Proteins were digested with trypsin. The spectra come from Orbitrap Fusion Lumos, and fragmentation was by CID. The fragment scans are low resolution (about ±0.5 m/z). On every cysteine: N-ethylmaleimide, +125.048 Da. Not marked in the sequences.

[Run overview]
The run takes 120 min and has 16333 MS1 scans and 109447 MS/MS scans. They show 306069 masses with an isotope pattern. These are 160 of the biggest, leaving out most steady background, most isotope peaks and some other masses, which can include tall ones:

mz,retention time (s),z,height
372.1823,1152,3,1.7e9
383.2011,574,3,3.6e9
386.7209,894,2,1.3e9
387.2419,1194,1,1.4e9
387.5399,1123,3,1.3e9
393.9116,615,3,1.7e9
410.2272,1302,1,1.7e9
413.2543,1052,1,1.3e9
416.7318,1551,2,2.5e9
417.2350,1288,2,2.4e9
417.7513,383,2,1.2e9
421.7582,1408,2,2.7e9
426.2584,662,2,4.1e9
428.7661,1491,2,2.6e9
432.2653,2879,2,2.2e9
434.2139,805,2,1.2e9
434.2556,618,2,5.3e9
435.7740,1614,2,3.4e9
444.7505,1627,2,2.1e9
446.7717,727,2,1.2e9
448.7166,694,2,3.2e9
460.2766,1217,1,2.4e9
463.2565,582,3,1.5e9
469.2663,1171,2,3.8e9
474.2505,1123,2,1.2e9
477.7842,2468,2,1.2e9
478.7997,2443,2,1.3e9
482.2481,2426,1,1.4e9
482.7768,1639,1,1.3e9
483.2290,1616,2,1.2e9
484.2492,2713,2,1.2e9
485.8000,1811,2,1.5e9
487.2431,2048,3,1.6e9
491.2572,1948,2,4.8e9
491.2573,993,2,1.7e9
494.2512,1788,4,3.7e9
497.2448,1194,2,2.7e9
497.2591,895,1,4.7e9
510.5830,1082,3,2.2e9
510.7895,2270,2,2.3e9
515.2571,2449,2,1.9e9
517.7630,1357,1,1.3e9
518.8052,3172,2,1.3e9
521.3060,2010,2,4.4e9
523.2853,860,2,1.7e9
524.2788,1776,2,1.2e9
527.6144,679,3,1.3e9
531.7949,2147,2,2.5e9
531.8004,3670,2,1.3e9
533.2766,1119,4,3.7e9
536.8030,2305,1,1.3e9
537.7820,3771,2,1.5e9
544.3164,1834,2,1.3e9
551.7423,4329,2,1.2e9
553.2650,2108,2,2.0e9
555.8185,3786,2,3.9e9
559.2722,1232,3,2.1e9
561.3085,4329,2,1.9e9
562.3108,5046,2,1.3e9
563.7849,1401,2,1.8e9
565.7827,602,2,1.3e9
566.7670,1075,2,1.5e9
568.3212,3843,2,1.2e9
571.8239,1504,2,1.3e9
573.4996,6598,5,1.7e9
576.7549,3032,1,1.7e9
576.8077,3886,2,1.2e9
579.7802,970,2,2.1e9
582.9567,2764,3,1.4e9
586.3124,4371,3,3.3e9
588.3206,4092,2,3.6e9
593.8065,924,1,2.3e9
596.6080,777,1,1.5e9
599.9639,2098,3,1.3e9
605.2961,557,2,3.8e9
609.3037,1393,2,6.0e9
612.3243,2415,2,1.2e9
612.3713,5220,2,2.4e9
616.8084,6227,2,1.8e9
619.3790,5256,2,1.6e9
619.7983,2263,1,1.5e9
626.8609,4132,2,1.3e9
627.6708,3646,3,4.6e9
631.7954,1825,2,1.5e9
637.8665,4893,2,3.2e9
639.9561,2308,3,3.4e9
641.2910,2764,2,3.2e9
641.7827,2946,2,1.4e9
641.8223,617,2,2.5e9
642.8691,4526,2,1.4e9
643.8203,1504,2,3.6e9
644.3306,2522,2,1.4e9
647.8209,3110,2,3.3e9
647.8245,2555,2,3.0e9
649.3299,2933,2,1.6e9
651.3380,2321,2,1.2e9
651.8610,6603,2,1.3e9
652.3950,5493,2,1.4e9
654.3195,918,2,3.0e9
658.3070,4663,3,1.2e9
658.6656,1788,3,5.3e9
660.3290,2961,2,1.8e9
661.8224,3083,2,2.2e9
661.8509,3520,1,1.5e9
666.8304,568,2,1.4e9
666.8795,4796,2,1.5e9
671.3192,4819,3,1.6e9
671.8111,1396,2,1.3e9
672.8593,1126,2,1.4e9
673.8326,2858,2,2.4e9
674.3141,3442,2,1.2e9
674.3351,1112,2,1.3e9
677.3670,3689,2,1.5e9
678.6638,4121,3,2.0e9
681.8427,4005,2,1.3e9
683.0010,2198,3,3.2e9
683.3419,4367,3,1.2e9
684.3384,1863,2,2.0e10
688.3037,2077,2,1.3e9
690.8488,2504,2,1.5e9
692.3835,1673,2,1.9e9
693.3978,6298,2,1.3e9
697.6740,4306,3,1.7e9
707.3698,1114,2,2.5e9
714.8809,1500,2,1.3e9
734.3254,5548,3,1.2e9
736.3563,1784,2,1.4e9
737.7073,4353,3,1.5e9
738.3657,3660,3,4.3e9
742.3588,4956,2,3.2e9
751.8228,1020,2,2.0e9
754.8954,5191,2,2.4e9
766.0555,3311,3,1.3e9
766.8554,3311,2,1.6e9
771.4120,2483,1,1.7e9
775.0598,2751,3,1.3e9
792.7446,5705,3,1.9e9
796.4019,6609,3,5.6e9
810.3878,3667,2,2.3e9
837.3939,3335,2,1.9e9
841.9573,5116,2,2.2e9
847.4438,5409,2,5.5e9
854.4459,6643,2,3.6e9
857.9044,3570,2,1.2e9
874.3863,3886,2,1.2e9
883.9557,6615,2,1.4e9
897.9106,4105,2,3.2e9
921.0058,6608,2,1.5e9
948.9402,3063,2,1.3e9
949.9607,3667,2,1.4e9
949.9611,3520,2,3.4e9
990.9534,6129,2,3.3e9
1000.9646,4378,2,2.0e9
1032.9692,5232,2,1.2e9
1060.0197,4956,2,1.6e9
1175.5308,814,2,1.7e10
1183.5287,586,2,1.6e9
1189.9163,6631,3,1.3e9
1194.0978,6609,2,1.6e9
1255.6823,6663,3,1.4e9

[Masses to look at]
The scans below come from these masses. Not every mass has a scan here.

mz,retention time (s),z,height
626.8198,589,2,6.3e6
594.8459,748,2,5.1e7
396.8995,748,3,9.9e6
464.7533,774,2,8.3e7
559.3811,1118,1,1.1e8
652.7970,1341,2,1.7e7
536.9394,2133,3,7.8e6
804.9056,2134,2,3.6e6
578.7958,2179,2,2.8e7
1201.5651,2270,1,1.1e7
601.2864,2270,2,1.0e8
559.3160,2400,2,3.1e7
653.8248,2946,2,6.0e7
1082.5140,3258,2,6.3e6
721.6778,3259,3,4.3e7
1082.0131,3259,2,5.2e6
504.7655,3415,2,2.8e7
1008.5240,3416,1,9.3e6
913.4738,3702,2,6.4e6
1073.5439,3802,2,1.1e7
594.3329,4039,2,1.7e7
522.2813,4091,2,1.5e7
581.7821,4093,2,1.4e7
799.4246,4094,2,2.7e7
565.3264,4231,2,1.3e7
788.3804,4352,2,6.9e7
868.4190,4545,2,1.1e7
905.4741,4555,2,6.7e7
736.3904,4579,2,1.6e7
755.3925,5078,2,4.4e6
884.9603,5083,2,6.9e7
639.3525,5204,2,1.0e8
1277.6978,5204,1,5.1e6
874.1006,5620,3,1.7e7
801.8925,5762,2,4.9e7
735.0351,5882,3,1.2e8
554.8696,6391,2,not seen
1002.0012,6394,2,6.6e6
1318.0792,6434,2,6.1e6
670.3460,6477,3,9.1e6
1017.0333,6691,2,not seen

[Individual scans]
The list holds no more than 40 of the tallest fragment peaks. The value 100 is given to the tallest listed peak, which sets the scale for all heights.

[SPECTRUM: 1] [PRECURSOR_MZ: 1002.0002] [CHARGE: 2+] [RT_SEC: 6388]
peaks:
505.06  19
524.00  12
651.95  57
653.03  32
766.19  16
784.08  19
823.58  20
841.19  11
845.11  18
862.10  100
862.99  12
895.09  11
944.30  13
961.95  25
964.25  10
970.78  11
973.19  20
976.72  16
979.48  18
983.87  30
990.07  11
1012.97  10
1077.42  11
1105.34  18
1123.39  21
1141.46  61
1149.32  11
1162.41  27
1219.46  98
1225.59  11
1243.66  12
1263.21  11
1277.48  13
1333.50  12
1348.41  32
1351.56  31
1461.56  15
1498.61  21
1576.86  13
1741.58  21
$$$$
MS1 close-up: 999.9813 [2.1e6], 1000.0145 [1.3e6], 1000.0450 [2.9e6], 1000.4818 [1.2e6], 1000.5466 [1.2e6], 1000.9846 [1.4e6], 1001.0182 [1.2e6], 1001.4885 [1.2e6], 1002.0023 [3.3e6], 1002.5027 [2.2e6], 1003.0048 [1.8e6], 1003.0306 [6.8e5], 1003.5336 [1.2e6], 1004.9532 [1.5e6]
Likeliest peptide: LSIIDLEGGDQPIFNEDK
How sure: 0.99
Ions assigned:
ion	m/z
y4	505.06
y5	651.95
y7	862.10
y9	1105.34
y10	1162.41
y11	1219.46
y12	1348.41
y13	1461.56
b8	841.19
b11	1141.46
b13	1351.56
b14	1498.61
b16	1741.58
b7-H2O	766.19
b11-H2O	1123.39
b13-H2O	1333.50
y7 M+1	862.99

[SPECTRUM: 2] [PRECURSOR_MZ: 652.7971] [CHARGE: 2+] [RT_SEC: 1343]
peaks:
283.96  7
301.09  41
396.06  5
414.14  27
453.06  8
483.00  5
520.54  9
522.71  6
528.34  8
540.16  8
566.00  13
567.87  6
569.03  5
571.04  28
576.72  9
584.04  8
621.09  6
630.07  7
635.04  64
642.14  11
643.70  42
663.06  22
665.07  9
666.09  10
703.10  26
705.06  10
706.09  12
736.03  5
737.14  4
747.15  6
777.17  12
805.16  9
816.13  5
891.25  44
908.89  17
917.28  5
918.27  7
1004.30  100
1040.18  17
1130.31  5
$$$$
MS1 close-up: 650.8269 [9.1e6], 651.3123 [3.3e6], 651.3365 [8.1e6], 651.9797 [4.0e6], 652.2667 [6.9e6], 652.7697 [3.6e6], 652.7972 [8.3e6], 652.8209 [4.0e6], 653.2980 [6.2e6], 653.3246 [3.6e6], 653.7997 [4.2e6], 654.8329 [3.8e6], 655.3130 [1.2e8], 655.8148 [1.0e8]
Likeliest peptide: YHLNNPMMER
How sure: 0.99
Ions assigned:
ion	m/z
y4	566.00
y5	663.06
y6	777.17
y7	891.25
y8	1004.30
y9++	571.04
b2	301.09
b3	414.14
b4	528.34
b5	642.14
b9	1130.31
b2-NH3	283.96
b3-H2O	396.06
p-H2O++	643.70

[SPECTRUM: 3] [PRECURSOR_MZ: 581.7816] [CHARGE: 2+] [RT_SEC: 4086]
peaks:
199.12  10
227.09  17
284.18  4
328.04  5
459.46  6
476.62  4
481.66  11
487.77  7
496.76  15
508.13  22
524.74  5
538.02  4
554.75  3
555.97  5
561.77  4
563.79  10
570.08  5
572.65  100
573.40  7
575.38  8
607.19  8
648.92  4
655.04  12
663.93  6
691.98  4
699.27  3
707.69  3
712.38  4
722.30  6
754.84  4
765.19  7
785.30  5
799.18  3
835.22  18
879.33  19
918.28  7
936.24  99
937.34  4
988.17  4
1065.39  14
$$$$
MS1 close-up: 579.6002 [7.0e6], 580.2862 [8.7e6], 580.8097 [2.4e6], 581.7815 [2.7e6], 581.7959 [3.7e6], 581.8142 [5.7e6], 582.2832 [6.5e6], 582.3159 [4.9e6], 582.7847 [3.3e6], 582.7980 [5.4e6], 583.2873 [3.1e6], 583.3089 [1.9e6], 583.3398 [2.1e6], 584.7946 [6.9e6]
Likeliest peptide: PETCVSVFR
How sure: 0.99
Ions assigned:
ion	m/z
y4	508.13
y5	607.19
y6	835.22
y7	936.24
y8	1065.39
b2	227.09
b3	328.04
b4	555.97
b5	655.04
b8	988.17
y7-H2O	918.28
b4-H2O	538.02
p-H2O++	572.65
y7 M+1	937.34

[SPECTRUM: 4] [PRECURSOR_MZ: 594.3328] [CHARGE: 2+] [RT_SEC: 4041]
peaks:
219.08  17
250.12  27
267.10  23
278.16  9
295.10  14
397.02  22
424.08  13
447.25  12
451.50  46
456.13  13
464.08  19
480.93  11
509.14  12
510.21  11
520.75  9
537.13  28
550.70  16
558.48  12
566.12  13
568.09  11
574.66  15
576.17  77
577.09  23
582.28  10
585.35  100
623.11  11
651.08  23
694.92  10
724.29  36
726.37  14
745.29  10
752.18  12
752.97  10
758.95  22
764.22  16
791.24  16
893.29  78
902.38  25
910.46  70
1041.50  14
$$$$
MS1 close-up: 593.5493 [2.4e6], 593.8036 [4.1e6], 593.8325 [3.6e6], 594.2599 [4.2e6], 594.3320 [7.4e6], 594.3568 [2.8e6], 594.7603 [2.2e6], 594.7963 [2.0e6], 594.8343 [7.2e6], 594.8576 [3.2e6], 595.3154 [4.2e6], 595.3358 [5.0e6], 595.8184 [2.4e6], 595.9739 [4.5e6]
Likeliest peptide: NYWTLLHLK
How sure: 0.95
Ions assigned:
ion	m/z
y3	397.02
y5	623.11
y6	724.29
y7	910.46
b2	278.16
b3	464.08
b6	791.24
b8	1041.50
a2	250.12
y8++ or a4	537.13
p-H2O++	585.35

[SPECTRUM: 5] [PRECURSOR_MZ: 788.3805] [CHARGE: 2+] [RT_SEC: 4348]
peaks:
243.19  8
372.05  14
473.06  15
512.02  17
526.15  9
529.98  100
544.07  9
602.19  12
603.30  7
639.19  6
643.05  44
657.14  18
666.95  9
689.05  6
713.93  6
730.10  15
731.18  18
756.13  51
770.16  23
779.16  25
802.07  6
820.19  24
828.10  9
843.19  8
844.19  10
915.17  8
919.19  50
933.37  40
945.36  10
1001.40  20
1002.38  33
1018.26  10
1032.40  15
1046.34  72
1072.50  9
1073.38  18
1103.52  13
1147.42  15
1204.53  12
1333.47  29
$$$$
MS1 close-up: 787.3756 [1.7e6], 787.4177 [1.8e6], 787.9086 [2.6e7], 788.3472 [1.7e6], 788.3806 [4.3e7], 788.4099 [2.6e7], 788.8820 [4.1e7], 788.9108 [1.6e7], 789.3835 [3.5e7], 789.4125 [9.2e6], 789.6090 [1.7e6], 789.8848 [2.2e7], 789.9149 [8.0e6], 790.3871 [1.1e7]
Likeliest peptide: IEGEDLYLIGTSEH
How sure: 0.99
Ions assigned:
ion	m/z
y3	372.05
y4	473.06
y5	529.98
y6	643.05
y7	756.13
y8	919.19
y9	1032.40
y10	1147.42
y12	1333.47
b2	243.19
b5	544.07
b6	657.14
b7	820.19
b8	933.37
b9	1046.34
b10	1103.52
b11	1204.53
y5-H2O	512.02
b5-H2O	526.15
b6-H2O	639.19
b7-H2O	802.07
b8-H2O	915.17
p-H2O++	779.16

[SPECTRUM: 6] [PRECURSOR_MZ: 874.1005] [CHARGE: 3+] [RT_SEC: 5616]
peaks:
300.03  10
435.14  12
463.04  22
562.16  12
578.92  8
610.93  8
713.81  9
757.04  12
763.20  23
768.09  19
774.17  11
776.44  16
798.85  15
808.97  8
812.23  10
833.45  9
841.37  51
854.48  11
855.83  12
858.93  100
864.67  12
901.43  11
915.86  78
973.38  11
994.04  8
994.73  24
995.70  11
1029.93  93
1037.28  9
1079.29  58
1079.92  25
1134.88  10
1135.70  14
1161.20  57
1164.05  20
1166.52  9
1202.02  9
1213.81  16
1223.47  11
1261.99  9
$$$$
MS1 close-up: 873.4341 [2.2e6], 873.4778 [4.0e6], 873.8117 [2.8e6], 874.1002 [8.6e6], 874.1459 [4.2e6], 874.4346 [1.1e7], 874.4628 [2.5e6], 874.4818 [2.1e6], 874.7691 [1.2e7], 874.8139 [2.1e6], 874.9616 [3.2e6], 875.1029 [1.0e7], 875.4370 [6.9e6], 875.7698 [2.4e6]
Likeliest peptide: CAYVCPHAVIRPVALTEEEAAK
How sure: 0.99
Ions assigned:
ion	m/z
y13++	713.81
y15++	798.85
y16+++	578.92
y17++	915.86
y18++	1029.93
y19++	1079.29
y20++	1161.20
b2	300.03
b3	463.04
b4	562.16
b16++	973.38
b20++	1202.02
a3	435.14
b19++ or a9	1166.52

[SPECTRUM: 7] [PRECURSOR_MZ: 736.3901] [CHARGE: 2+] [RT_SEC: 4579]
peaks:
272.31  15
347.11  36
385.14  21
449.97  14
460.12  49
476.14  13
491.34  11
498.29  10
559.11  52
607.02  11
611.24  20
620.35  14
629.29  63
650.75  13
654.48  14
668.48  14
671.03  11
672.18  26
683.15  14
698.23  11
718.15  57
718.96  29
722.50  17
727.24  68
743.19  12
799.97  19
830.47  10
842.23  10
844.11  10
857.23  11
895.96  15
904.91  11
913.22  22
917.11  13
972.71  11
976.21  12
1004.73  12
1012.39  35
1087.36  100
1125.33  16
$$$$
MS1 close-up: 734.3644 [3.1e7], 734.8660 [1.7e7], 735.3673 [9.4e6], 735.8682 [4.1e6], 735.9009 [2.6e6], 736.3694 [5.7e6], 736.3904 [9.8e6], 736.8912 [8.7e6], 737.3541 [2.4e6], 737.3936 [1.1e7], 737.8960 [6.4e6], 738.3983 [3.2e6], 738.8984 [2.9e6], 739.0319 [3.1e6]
Likeliest peptide: DVGIDDNAIVLTAR
How sure: 0.99
Ions assigned:
ion	m/z
y3	347.11
y4	460.12
y5	559.11
y6	672.18
y7	743.19
y8	857.23
y10	1087.36
y12++	629.29
b4	385.14
b8	799.97
b9	913.22
b10	1012.39
b11	1125.33
p-H2O++	727.24

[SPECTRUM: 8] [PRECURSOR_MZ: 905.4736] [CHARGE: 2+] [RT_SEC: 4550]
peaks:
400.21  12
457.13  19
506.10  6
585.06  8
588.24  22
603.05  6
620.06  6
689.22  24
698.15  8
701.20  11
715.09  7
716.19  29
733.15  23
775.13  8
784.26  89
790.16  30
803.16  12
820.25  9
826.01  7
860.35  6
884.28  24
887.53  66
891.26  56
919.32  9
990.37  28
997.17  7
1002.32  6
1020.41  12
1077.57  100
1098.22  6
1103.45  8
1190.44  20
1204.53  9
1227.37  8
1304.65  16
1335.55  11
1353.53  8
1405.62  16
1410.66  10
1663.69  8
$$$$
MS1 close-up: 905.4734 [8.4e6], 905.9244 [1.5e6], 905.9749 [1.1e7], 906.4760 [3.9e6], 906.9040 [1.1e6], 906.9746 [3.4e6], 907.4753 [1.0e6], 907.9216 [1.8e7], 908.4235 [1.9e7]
Likeliest peptide: GAYITNLSVTTTMGPGVK
How sure: 0.99
Ions assigned:
ion	m/z
y4	400.21
y5	457.13
y6	588.24
y7	689.22
y8	790.16
y9	891.26
y10	990.37
y11	1077.57
y12	1190.44
y13	1304.65
y14	1405.62
b5	506.10
b6	620.06
b7	733.15
b8	820.25
b9	919.32
b10	1020.41
b13	1353.53
b14	1410.66
b17	1663.69
b6-NH3	603.05
b7-H2O	715.09
b7-NH3	716.19
b8-NH3	803.16
b10-H2O	1002.32
b11-H2O	1103.45
b12-H2O	1204.53
b13-H2O	1335.55

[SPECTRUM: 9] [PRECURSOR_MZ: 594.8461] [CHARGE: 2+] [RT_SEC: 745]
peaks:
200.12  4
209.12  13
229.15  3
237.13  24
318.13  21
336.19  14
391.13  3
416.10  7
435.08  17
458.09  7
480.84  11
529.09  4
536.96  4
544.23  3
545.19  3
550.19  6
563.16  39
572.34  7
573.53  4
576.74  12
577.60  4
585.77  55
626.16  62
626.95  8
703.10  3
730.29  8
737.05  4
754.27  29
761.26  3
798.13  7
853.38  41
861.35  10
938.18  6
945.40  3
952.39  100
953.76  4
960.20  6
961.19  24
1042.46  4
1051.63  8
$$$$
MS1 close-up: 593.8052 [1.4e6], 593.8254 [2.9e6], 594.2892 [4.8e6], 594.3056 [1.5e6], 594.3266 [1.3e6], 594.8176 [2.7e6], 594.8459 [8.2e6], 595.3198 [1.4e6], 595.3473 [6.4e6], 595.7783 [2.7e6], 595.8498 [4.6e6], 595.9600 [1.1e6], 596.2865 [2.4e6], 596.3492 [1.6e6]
Likeliest peptide: HVVVQPAPSVR
How sure: 0.99
Ions assigned:
ion	m/z
y4	458.09
y5	529.09
y6	626.16
y7	754.27
y8	853.38
y9	952.39
y10	1051.63
b2	237.13
b3	336.19
b4	435.08
b5	563.16
b3-H2O	318.13
a2	209.12
p-H2O++	585.77

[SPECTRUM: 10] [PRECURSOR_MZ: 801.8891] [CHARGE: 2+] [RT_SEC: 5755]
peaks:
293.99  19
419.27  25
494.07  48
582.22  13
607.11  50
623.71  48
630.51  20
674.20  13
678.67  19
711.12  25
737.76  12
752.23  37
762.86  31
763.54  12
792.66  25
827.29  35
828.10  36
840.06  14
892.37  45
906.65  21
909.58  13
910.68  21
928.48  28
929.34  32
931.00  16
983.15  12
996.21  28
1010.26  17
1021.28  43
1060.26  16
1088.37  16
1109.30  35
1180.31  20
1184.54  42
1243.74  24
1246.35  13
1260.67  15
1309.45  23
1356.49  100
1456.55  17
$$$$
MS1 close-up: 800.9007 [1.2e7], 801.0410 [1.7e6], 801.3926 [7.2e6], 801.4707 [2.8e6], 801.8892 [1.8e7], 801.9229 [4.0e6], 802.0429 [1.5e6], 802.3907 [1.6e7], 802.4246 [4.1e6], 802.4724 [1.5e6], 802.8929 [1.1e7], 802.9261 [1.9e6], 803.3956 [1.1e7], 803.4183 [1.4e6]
Likeliest peptide: VFGDYEEGVLAEFK
How sure: 0.99
Ions assigned:
ion	m/z
y2	293.99
y4	494.07
y5	607.11
y8	892.37
y9	1021.28
y10	1184.54
y12	1356.49
y12++	678.67
y13++	752.23
b4	419.27
b5	582.22
b6	711.12
b7	840.06
b9	996.21
b10	1109.30
b11	1180.31
b12	1309.45
b13	1456.55
p-H2O++	792.66

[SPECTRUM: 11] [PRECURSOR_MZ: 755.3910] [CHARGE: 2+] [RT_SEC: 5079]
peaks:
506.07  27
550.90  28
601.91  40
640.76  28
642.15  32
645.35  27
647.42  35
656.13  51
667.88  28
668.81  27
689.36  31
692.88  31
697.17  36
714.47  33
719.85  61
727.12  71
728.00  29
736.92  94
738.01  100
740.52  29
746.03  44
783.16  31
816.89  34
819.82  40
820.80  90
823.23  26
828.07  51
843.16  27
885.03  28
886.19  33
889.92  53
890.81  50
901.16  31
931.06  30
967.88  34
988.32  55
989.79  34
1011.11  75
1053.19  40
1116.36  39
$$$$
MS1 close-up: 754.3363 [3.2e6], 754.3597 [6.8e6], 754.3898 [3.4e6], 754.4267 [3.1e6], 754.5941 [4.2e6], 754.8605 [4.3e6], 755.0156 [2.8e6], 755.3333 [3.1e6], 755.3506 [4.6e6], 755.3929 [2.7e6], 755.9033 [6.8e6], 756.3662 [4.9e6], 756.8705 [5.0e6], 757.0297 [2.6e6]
Likeliest peptide: unknown

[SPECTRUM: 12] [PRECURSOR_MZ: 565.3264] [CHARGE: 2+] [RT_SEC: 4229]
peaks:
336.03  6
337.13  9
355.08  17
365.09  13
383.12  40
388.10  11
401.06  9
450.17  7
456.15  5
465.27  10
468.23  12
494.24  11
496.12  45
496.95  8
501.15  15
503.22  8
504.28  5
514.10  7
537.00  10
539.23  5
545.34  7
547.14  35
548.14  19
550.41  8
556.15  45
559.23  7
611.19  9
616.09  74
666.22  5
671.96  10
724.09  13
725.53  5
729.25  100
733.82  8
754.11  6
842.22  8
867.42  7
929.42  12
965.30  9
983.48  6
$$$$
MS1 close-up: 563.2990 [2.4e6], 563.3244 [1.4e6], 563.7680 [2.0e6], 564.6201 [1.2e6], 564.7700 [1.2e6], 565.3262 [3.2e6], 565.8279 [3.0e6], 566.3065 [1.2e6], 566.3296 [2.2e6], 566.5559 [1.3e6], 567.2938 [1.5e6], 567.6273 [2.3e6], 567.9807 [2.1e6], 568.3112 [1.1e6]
Likeliest peptide: EASIIDIQLK
How sure: 0.99
Ions assigned:
ion	m/z
y3	388.10
y4	501.15
y5	616.09
y6	729.25
y6++	365.09
y8	929.42
y8++	465.27
b4	401.06
b5	514.10
y8-H2O++	456.15
b4-H2O	383.12
b5-H2O	496.12
b6-H2O	611.19
b9-H2O	965.30
p-H2O++	556.15
b5-H2O M+1	496.95

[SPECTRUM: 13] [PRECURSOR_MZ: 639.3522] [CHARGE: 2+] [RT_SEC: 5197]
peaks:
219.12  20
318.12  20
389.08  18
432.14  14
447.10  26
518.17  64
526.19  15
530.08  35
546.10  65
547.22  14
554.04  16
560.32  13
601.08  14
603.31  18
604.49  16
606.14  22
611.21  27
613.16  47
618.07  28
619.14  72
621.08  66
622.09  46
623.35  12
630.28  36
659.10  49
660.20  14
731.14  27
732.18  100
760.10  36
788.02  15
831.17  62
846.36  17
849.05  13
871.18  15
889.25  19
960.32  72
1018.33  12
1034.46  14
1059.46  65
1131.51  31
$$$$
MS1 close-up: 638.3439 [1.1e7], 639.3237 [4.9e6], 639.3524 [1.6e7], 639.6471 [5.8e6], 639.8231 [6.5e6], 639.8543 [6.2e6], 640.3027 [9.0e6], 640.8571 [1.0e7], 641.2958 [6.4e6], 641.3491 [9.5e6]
Likeliest peptide: AFVEVITEELK
How sure: 0.99
Ions assigned:
ion	m/z
y3	389.08
y4	518.17
y5	619.14
y6	732.18
y7	831.17
y8	960.32
y9	1059.46
y9++	530.08
b2	219.12
b3	318.12
b4	447.10
b5	546.10
b6	659.10
b7	760.10
b8	889.25
b9	1018.33
b10	1131.51
y5-H2O	601.08
b8-H2O	871.18
p-H2O++	630.28
b5 M+1	547.22
b6 M+1	660.20

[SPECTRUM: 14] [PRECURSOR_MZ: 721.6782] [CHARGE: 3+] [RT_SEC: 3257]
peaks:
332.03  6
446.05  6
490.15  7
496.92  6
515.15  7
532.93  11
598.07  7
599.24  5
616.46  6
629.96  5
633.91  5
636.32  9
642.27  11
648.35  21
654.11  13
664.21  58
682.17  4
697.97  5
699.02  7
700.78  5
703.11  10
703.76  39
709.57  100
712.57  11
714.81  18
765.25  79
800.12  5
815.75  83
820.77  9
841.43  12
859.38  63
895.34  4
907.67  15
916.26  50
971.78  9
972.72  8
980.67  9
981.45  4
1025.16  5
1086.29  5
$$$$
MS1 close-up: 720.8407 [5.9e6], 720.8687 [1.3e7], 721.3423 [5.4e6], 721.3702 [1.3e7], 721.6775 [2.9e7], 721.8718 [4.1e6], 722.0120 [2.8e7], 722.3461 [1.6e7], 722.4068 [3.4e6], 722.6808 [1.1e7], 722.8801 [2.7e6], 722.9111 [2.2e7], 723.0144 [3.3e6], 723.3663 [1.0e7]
Likeliest peptide: SDENSTTTPSTQALVEFAHK
How sure: 0.90
Ions assigned:
ion	m/z
y12++	664.21
y13++	714.81
y14++	765.25
y15++	815.75
y16++	859.38
b3	332.03
b4	446.05
y17-H2O++	907.67
b5-H2O	515.15
y17++ or b9-NH3	916.26

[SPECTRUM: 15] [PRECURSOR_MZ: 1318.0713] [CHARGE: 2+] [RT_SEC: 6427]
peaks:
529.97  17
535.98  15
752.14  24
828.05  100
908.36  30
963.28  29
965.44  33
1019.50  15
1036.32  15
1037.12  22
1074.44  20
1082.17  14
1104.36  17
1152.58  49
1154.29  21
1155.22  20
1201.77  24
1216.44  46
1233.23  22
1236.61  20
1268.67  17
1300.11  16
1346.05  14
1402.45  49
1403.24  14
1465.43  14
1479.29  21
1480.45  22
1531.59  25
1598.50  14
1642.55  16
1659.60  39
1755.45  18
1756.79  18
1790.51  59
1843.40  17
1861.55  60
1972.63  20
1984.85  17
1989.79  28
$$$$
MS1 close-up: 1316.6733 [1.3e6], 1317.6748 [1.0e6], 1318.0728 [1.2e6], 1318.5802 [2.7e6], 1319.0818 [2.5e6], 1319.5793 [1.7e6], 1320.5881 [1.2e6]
Likeliest peptide: QATDMVQAMQESYDEGVTDEFIK
How sure: 0.90
Ions assigned:
ion	m/z
y4	535.98
y6	752.14
y8	908.36
y9	1037.12
y10	1152.58
y12	1402.45
y13	1531.59
y14	1659.60
y15	1790.51
y16	1861.55
y17	1989.79
b10	1104.36
b11	1233.23
b14	1598.50
b18	1984.85
y14-NH3	1642.55
y17-NH3	1972.63
b5-NH3	529.97
b8-NH3	828.05
b13-H2O	1465.43

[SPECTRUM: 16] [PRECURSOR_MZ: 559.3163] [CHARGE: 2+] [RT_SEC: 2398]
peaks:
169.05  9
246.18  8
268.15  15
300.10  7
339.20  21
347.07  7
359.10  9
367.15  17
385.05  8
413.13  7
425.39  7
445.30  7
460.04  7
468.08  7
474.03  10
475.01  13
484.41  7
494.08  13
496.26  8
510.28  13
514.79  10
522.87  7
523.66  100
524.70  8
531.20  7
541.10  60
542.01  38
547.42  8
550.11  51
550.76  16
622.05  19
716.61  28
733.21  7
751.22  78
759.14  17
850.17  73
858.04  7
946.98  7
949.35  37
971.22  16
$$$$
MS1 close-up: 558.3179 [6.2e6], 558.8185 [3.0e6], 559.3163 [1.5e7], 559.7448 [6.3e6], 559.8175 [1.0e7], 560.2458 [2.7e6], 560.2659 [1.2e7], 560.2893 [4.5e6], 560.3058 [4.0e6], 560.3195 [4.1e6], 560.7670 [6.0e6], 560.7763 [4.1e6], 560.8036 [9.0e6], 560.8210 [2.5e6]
Likeliest peptide: APVVEQFTVK
How sure: 0.99
Ions assigned:
ion	m/z
y2	246.18
y3	347.07
y4	494.08
y5	622.05
y6	751.22
y7	850.17
y8	949.35
y8++	475.01
y9++	523.66
b2	169.05
b3	268.15
b4	367.15
b5	496.26
b9	971.22
y6-H2O	733.21
y9-H2O++	514.79
a4	339.20
a5	468.08
p-H2O++	550.11

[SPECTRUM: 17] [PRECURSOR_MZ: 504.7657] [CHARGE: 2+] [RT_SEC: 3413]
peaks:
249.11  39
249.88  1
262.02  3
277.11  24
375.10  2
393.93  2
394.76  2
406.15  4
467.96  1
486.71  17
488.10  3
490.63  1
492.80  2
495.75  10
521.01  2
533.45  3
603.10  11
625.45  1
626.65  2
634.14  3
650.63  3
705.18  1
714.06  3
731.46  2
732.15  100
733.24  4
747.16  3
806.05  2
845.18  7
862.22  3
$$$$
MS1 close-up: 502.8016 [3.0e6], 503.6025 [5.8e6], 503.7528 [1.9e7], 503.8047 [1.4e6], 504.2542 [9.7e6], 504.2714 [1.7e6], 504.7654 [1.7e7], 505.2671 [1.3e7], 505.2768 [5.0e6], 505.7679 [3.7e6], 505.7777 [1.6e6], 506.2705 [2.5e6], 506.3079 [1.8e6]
Likeliest peptide: YLEDLLDK
How sure: 0.99
Ions assigned:
ion	m/z
y2	262.02
y4	488.10
y5	603.10
y6	732.15
b2	277.11
b3	406.15
b4	521.01
b5	634.14
b6	747.16
b7	862.22
y6-H2O	714.06
a2	249.11
p-H2O++	495.75
y6 M+1	733.24

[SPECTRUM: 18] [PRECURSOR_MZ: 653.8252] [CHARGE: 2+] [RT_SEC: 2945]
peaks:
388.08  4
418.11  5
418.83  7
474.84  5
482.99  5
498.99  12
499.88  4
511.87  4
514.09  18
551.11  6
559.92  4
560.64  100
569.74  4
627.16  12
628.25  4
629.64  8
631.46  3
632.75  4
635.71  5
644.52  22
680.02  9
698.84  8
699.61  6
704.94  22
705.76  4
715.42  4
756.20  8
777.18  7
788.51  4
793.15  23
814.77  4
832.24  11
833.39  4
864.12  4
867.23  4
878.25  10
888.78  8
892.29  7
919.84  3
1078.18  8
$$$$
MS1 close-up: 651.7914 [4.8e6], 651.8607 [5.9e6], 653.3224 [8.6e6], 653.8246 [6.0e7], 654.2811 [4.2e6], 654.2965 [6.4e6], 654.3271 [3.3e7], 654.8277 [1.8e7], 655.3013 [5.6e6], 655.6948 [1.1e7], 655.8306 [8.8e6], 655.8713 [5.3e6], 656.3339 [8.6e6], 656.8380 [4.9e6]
Likeliest peptide: GEPMVIEYNVR
How sure: 0.99
Ions assigned:
ion	m/z
y3	388.08
y4	551.11
y5	680.02
y6	793.15
y7	892.29
y9++	560.64
b5	514.09
b6	627.16
b7	756.20
p-H2O++	644.52
b6 M+1	628.25

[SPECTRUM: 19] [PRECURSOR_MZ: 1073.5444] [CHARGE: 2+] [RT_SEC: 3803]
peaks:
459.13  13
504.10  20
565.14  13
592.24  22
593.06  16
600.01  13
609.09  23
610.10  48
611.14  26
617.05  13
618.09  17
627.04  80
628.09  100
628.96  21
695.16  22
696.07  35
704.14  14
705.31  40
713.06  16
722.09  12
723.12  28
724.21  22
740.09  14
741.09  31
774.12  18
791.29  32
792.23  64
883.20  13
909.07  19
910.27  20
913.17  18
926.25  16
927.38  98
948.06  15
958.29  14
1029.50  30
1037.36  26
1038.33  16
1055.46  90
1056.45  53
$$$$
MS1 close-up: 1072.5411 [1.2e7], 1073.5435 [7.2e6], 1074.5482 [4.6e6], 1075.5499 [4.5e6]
Likeliest peptide: no peptide assigned

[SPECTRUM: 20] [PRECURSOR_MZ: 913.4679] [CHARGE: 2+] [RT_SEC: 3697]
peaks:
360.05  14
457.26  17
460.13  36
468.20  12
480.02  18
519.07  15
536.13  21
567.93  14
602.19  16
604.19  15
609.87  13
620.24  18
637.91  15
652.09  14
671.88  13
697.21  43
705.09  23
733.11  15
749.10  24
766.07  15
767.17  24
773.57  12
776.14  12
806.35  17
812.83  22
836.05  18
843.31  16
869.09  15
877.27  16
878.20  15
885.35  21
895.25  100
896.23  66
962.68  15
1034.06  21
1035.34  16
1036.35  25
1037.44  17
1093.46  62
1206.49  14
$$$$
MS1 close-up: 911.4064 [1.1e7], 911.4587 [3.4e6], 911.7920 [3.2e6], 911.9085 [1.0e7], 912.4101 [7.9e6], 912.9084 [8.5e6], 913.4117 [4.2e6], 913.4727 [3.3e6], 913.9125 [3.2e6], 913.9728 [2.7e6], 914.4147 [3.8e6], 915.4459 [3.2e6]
Against scan 8, the neutral mass is about 15.99 Da heavier. Recurring here: that scan's b6 and y5. Moved by the same mass: scan 8's y6 to 604.19, y8 to 806.35, y11 to 1093.46, y12 to 1206.49.
Likeliest peptide: GAYITNLSVTTTM[+15.9949]GPGVK
How sure: 0.90
Ions assigned:
ion	m/z
y5	457.26
y6	604.19
y8	806.35
y11	1093.46
y12	1206.49
b6	620.24
b6-H2O	602.19

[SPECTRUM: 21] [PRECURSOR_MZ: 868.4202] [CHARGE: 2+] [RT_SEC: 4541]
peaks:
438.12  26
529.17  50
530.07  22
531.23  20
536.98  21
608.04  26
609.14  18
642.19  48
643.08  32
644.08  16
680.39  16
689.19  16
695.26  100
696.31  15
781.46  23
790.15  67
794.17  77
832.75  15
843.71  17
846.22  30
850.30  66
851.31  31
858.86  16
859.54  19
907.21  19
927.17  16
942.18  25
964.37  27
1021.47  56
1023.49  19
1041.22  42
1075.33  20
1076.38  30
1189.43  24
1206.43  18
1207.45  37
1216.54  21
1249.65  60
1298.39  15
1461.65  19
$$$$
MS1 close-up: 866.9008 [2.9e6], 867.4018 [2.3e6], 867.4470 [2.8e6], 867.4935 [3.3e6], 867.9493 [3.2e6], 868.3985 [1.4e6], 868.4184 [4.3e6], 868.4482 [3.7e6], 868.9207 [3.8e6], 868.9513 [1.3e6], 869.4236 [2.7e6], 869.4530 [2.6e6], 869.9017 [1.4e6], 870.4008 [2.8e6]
Likeliest peptide: GVSDQCGGIVSAVYGAK
How sure: 0.99
Ions assigned:
ion	m/z
y4	438.12
y5	536.98
y6	608.04
y7	695.26
y8	794.17
y9	907.21
y10	964.37
y11	1021.47
y12	1249.65
y13++	689.19
y15++	790.15
b9	942.18
b10	1041.22
b13	1298.39
b14	1461.65
y13-H2O++	680.39
p-H2O++	859.54
y7 M+1	696.31

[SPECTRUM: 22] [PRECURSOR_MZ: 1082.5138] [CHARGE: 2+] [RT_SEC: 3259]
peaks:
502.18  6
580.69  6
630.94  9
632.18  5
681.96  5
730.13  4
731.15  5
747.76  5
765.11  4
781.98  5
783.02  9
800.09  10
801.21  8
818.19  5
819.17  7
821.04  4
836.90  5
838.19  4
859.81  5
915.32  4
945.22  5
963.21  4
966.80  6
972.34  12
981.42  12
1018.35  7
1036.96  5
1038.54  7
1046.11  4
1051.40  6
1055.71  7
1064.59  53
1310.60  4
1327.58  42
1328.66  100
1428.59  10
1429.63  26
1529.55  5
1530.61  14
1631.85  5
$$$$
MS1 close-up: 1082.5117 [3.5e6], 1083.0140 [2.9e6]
Likeliest peptide: SDENSTTTPSTQALVEFAHK isolated at M+1
How sure: 0.85
Ions assigned:
ion	m/z
y4	502.18
y5	630.94
y6	730.13
y12	1327.58
y13	1428.59
y14	1529.55
y18++	981.42
y19++	1038.54
y12-NH3	1310.60
b8-H2O	818.19
b8-NH3	819.17
b9-H2O	915.32
y18-H2O++ or y18-NH3++	972.34

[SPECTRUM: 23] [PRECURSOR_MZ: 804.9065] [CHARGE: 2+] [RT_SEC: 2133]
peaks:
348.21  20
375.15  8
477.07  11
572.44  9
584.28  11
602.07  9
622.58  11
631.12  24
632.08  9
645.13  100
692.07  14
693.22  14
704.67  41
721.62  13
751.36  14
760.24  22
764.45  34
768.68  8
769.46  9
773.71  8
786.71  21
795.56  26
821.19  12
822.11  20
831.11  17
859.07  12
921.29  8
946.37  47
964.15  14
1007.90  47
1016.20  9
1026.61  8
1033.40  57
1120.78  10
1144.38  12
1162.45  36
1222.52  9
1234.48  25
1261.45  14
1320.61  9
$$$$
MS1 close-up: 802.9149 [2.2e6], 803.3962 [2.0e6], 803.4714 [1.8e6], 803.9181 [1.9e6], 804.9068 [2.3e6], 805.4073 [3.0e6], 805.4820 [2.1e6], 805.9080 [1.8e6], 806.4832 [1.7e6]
Likeliest peptide: SLFVESSVDNRPMK
How sure: 0.99
Ions assigned:
ion	m/z
y3	375.15
y5	645.13
y6	760.24
y8	946.37
y9	1033.40
y10	1162.45
y11	1261.45
y11++	631.12
y12++	704.67
b3	348.21
b11	1234.48
y10-H2O	1144.38

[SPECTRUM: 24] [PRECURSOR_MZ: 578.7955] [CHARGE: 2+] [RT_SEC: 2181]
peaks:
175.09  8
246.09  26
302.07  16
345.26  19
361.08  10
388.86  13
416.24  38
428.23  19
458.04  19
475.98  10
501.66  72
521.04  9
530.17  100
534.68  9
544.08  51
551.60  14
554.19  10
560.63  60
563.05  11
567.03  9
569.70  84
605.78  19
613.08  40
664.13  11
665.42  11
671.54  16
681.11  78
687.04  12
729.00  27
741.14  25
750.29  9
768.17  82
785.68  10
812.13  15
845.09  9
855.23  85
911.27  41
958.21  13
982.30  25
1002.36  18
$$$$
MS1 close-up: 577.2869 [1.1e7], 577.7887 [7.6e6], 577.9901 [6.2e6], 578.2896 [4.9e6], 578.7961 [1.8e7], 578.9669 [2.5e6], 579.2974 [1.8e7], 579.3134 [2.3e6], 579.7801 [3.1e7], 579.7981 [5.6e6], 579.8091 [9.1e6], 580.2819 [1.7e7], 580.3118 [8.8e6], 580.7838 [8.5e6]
Likeliest peptide: PGFSSHQAVAR
How sure: 0.99
Ions assigned:
ion	m/z
y1	175.09
y2	246.09
y3	345.26
y4	416.24
y5	544.08
y6	681.11
y7	768.17
y8	855.23
y8++	428.23
y9	1002.36
y9++	501.66
y10++	530.17
b3	302.07
b4	388.86
b5	475.98
b6	613.08
b7	741.14
b8	812.13
b9	911.27
b10	982.30
y6-NH3	664.13
y7-H2O	750.29
b5-H2O	458.04
a4	361.08
p-H2O++	569.70

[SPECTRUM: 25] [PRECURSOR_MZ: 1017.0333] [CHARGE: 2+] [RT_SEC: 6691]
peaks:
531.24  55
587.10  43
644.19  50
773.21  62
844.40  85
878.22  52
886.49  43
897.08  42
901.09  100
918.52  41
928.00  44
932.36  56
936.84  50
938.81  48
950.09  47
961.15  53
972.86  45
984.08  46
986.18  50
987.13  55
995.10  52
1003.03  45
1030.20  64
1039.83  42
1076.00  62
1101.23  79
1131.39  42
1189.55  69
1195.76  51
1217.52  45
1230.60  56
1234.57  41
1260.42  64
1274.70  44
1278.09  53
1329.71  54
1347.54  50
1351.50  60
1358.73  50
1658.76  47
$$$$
Likeliest peptide: VVAEYLQEAWAELGVDLK
How sure: 0.99
Ions assigned:
ion	m/z
y5	531.24
y6	644.19
y7	773.21
y8	844.40
y9	1030.20
y10	1101.23
y11	1230.60
y12	1358.73
b8	932.36
b10	1189.55
b11	1260.42
b15	1658.76

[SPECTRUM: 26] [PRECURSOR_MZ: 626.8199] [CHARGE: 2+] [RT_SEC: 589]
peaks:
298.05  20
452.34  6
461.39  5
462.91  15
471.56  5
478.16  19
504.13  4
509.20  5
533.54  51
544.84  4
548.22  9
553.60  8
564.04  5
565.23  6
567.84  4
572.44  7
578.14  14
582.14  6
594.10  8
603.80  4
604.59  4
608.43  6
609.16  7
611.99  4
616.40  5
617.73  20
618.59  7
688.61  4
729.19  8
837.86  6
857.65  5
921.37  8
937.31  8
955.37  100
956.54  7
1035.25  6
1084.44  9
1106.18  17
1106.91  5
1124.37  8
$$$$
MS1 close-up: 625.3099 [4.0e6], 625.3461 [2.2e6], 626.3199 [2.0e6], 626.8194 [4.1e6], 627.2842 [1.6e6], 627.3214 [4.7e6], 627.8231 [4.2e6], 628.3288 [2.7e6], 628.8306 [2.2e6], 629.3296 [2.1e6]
Likeliest peptide: PAEPEFHQAVK
How sure: 0.99
Ions assigned:
ion	m/z
y5	582.14
y6	729.19
y8	955.37
y8++	478.16
y9	1084.44
y10++	578.14
b3	298.05
y5-NH3	565.23
y8-H2O	937.31
y9-H2O++	533.54
p-H2O++	617.73
y8 M+1	956.54

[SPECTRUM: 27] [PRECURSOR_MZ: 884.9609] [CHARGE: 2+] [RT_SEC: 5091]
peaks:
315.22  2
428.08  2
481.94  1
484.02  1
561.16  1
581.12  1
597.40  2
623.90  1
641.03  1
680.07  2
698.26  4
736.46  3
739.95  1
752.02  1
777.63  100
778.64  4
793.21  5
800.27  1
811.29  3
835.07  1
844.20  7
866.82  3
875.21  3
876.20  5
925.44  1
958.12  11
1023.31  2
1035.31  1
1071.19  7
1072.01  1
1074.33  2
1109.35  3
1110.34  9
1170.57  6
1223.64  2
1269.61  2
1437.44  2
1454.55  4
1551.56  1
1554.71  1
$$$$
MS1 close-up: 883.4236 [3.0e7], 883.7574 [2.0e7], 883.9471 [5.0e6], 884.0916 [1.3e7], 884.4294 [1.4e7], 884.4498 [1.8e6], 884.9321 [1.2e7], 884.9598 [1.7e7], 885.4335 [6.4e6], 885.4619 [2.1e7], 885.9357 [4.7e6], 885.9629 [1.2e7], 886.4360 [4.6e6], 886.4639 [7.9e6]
Likeliest peptide: TIPGMVVINPADDVEAK
How sure: 0.99
Ions assigned:
ion	m/z
y5	561.16
y8	844.20
y9	958.12
y10	1071.19
y11	1170.57
y12	1269.61
y15++	777.63
b7	698.26
b8	811.29
b9	925.44
b7-H2O	680.07
b8-H2O	793.21
y10 M+1	1072.01

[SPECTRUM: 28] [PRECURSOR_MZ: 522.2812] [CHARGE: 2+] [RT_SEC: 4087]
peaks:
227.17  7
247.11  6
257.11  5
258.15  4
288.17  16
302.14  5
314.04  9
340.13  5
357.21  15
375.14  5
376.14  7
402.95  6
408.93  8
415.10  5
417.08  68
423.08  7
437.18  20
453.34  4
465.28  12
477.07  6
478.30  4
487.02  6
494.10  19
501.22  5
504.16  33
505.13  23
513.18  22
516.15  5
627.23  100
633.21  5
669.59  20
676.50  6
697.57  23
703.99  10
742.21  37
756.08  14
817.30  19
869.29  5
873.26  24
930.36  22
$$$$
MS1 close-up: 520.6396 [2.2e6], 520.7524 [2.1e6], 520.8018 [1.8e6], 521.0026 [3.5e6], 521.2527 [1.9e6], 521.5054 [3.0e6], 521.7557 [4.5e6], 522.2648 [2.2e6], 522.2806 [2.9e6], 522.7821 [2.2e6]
Likeliest peptide: IATCLELR
How sure: 0.40
Ions assigned:
ion	m/z
y2	288.17
y3	417.08
y7	930.36
b5	627.23
b6	756.08
b7	869.29

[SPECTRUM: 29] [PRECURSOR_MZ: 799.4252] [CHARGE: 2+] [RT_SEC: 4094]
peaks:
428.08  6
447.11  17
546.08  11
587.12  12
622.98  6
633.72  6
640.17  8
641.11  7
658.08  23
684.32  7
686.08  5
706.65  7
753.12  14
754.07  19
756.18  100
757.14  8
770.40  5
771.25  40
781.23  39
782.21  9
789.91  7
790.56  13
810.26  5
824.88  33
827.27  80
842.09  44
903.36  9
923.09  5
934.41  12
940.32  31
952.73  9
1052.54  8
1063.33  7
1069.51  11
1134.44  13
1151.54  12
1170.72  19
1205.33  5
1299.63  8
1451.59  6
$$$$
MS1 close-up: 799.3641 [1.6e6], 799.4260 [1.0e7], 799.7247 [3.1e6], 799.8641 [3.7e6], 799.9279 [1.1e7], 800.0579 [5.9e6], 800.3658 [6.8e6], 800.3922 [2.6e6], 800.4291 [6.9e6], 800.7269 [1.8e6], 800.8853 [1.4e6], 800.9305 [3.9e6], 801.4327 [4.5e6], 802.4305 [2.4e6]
Likeliest peptide: ANIETEIAPIVGNEK
How sure: 0.99
Ions assigned:
ion	m/z
y4	447.11
y5	546.08
y7	756.18
y8	827.27
y9	940.32
y10	1069.51
y11	1170.72
y12	1299.63
y13++	706.65
b4	428.08
b6	658.08
b7	771.25
b8	842.09
b11	1151.54
b14	1451.59
y8-NH3	810.26
b6-H2O	640.17
b7-H2O	753.12
b11-NH3	1134.44
p-H2O++	790.56
y7 M+1	757.14

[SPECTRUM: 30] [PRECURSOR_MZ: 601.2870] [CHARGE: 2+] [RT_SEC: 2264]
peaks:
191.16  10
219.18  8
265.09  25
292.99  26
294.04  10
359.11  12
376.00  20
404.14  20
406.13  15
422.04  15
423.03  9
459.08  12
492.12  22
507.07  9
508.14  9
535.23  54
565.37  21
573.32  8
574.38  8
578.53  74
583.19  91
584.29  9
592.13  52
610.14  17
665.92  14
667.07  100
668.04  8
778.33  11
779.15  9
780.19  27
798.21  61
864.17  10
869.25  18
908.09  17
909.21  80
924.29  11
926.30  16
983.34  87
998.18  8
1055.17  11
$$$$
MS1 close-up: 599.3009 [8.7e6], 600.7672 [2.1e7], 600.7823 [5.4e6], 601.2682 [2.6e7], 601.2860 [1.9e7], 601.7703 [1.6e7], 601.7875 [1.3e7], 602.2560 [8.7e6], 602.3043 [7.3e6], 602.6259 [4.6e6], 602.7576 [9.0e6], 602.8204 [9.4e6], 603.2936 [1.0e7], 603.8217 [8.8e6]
Likeliest peptide: AFGGAMGGFTTGK
How sure: 0.99
Ions assigned:
ion	m/z
y4	406.13
y6	610.14
y7	667.07
y8	798.21
y9	869.25
y10	926.30
y11	983.34
y11++	492.12
b2	219.18
b5	404.14
b6	535.23
b11	998.18
a5	376.00
a6	507.07
y7 M+1	668.04

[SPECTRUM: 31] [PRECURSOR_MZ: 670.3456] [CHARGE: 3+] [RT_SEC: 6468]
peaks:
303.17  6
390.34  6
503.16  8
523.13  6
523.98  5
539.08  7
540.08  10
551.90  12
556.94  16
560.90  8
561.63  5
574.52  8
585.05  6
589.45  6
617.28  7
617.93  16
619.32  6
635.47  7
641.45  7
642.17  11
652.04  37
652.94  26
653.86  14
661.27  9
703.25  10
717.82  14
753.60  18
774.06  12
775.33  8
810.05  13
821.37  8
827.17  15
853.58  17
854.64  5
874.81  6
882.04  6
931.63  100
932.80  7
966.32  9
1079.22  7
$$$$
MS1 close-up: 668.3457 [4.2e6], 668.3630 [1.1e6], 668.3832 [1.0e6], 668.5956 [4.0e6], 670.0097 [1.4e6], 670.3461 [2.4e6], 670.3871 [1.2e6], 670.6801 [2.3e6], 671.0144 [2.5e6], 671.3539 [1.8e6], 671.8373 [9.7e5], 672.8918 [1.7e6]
Likeliest peptide: MYRPFPAEEIAEALSGVK isolated at M+1
How sure: 0.99
Ions assigned:
ion	m/z
y3	303.17
y5	503.16
y7	703.25
b9++	560.90
b10++	617.93
b12++	717.82
b13++	753.60
b14++	810.05
b15++	853.58
b16++	882.04
b17++	931.63
b6-NH3	775.33
y8 or b6-H2O	774.06

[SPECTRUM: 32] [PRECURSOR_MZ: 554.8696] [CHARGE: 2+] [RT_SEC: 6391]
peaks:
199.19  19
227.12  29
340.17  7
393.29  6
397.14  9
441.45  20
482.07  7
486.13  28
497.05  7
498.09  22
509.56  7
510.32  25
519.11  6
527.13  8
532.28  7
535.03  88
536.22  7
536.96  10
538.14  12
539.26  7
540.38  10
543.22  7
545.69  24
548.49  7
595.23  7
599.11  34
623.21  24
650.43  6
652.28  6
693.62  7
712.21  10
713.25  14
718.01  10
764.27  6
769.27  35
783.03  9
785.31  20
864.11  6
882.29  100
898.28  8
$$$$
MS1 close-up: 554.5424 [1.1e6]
Likeliest peptide: LILGLLPLEK
How sure: 0.95
Ions assigned:
ion	m/z
y4	486.13
y5	599.11
y6	712.21
y7	769.27
y8	882.29
y8++	441.45
y9++	498.09
b2	227.12
b3	340.17
b4	397.14
b5	510.32
b6	623.21
a6	595.23
p-H2O++	545.69

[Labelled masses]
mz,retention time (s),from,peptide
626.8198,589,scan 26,PAEPEFHQAVK
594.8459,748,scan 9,HVVVQPAPSVR
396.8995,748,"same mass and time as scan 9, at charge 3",HVVVQPAPSVR
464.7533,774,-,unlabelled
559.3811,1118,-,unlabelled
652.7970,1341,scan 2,YHLNNPMMER
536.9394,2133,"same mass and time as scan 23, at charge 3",SLFVESSVDNRPMK
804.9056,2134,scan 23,SLFVESSVDNRPMK
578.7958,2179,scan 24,PGFSSHQAVAR
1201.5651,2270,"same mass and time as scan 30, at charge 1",AFGGAMGGFTTGK
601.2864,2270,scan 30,AFGGAMGGFTTGK
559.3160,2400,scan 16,APVVEQFTVK
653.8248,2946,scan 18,GEPMVIEYNVR
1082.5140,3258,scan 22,SDENSTTTPSTQALVEFAHK isolated at M+1
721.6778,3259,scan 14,SDENSTTTPSTQALVEFAHK
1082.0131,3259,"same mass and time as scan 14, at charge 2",SDENSTTTPSTQALVEFAHK
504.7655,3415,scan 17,YLEDLLDK
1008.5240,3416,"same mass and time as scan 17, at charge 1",YLEDLLDK
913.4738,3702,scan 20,GAYITNLSVTTTM[+15.9949]GPGVK
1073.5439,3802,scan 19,unlabelled
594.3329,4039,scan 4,NYWTLLHLK
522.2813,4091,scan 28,IATCLELR (only a guess)
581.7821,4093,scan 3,PETCVSVFR
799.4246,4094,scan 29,ANIETEIAPIVGNEK
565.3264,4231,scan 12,EASIIDIQLK
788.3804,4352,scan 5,IEGEDLYLIGTSEH
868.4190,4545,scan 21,GVSDQCGGIVSAVYGAK
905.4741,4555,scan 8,GAYITNLSVTTTMGPGVK
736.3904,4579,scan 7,DVGIDDNAIVLTAR
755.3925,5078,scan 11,unlabelled
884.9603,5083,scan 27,TIPGMVVINPADDVEAK
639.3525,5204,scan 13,AFVEVITEELK
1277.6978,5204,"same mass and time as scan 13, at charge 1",AFVEVITEELK
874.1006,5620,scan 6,CAYVCPHAVIRPVALTEEEAAK
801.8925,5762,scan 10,VFGDYEEGVLAEFK
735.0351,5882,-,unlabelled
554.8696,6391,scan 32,LILGLLPLEK
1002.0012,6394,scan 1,LSIIDLEGGDQPIFNEDK
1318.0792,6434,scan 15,QATDMVQAMQESYDEGVTDEFIK
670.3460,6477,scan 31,MYRPFPAEEIAEALSGVK isolated at M+1
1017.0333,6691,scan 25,VVAEYLQEAWAELGVDLK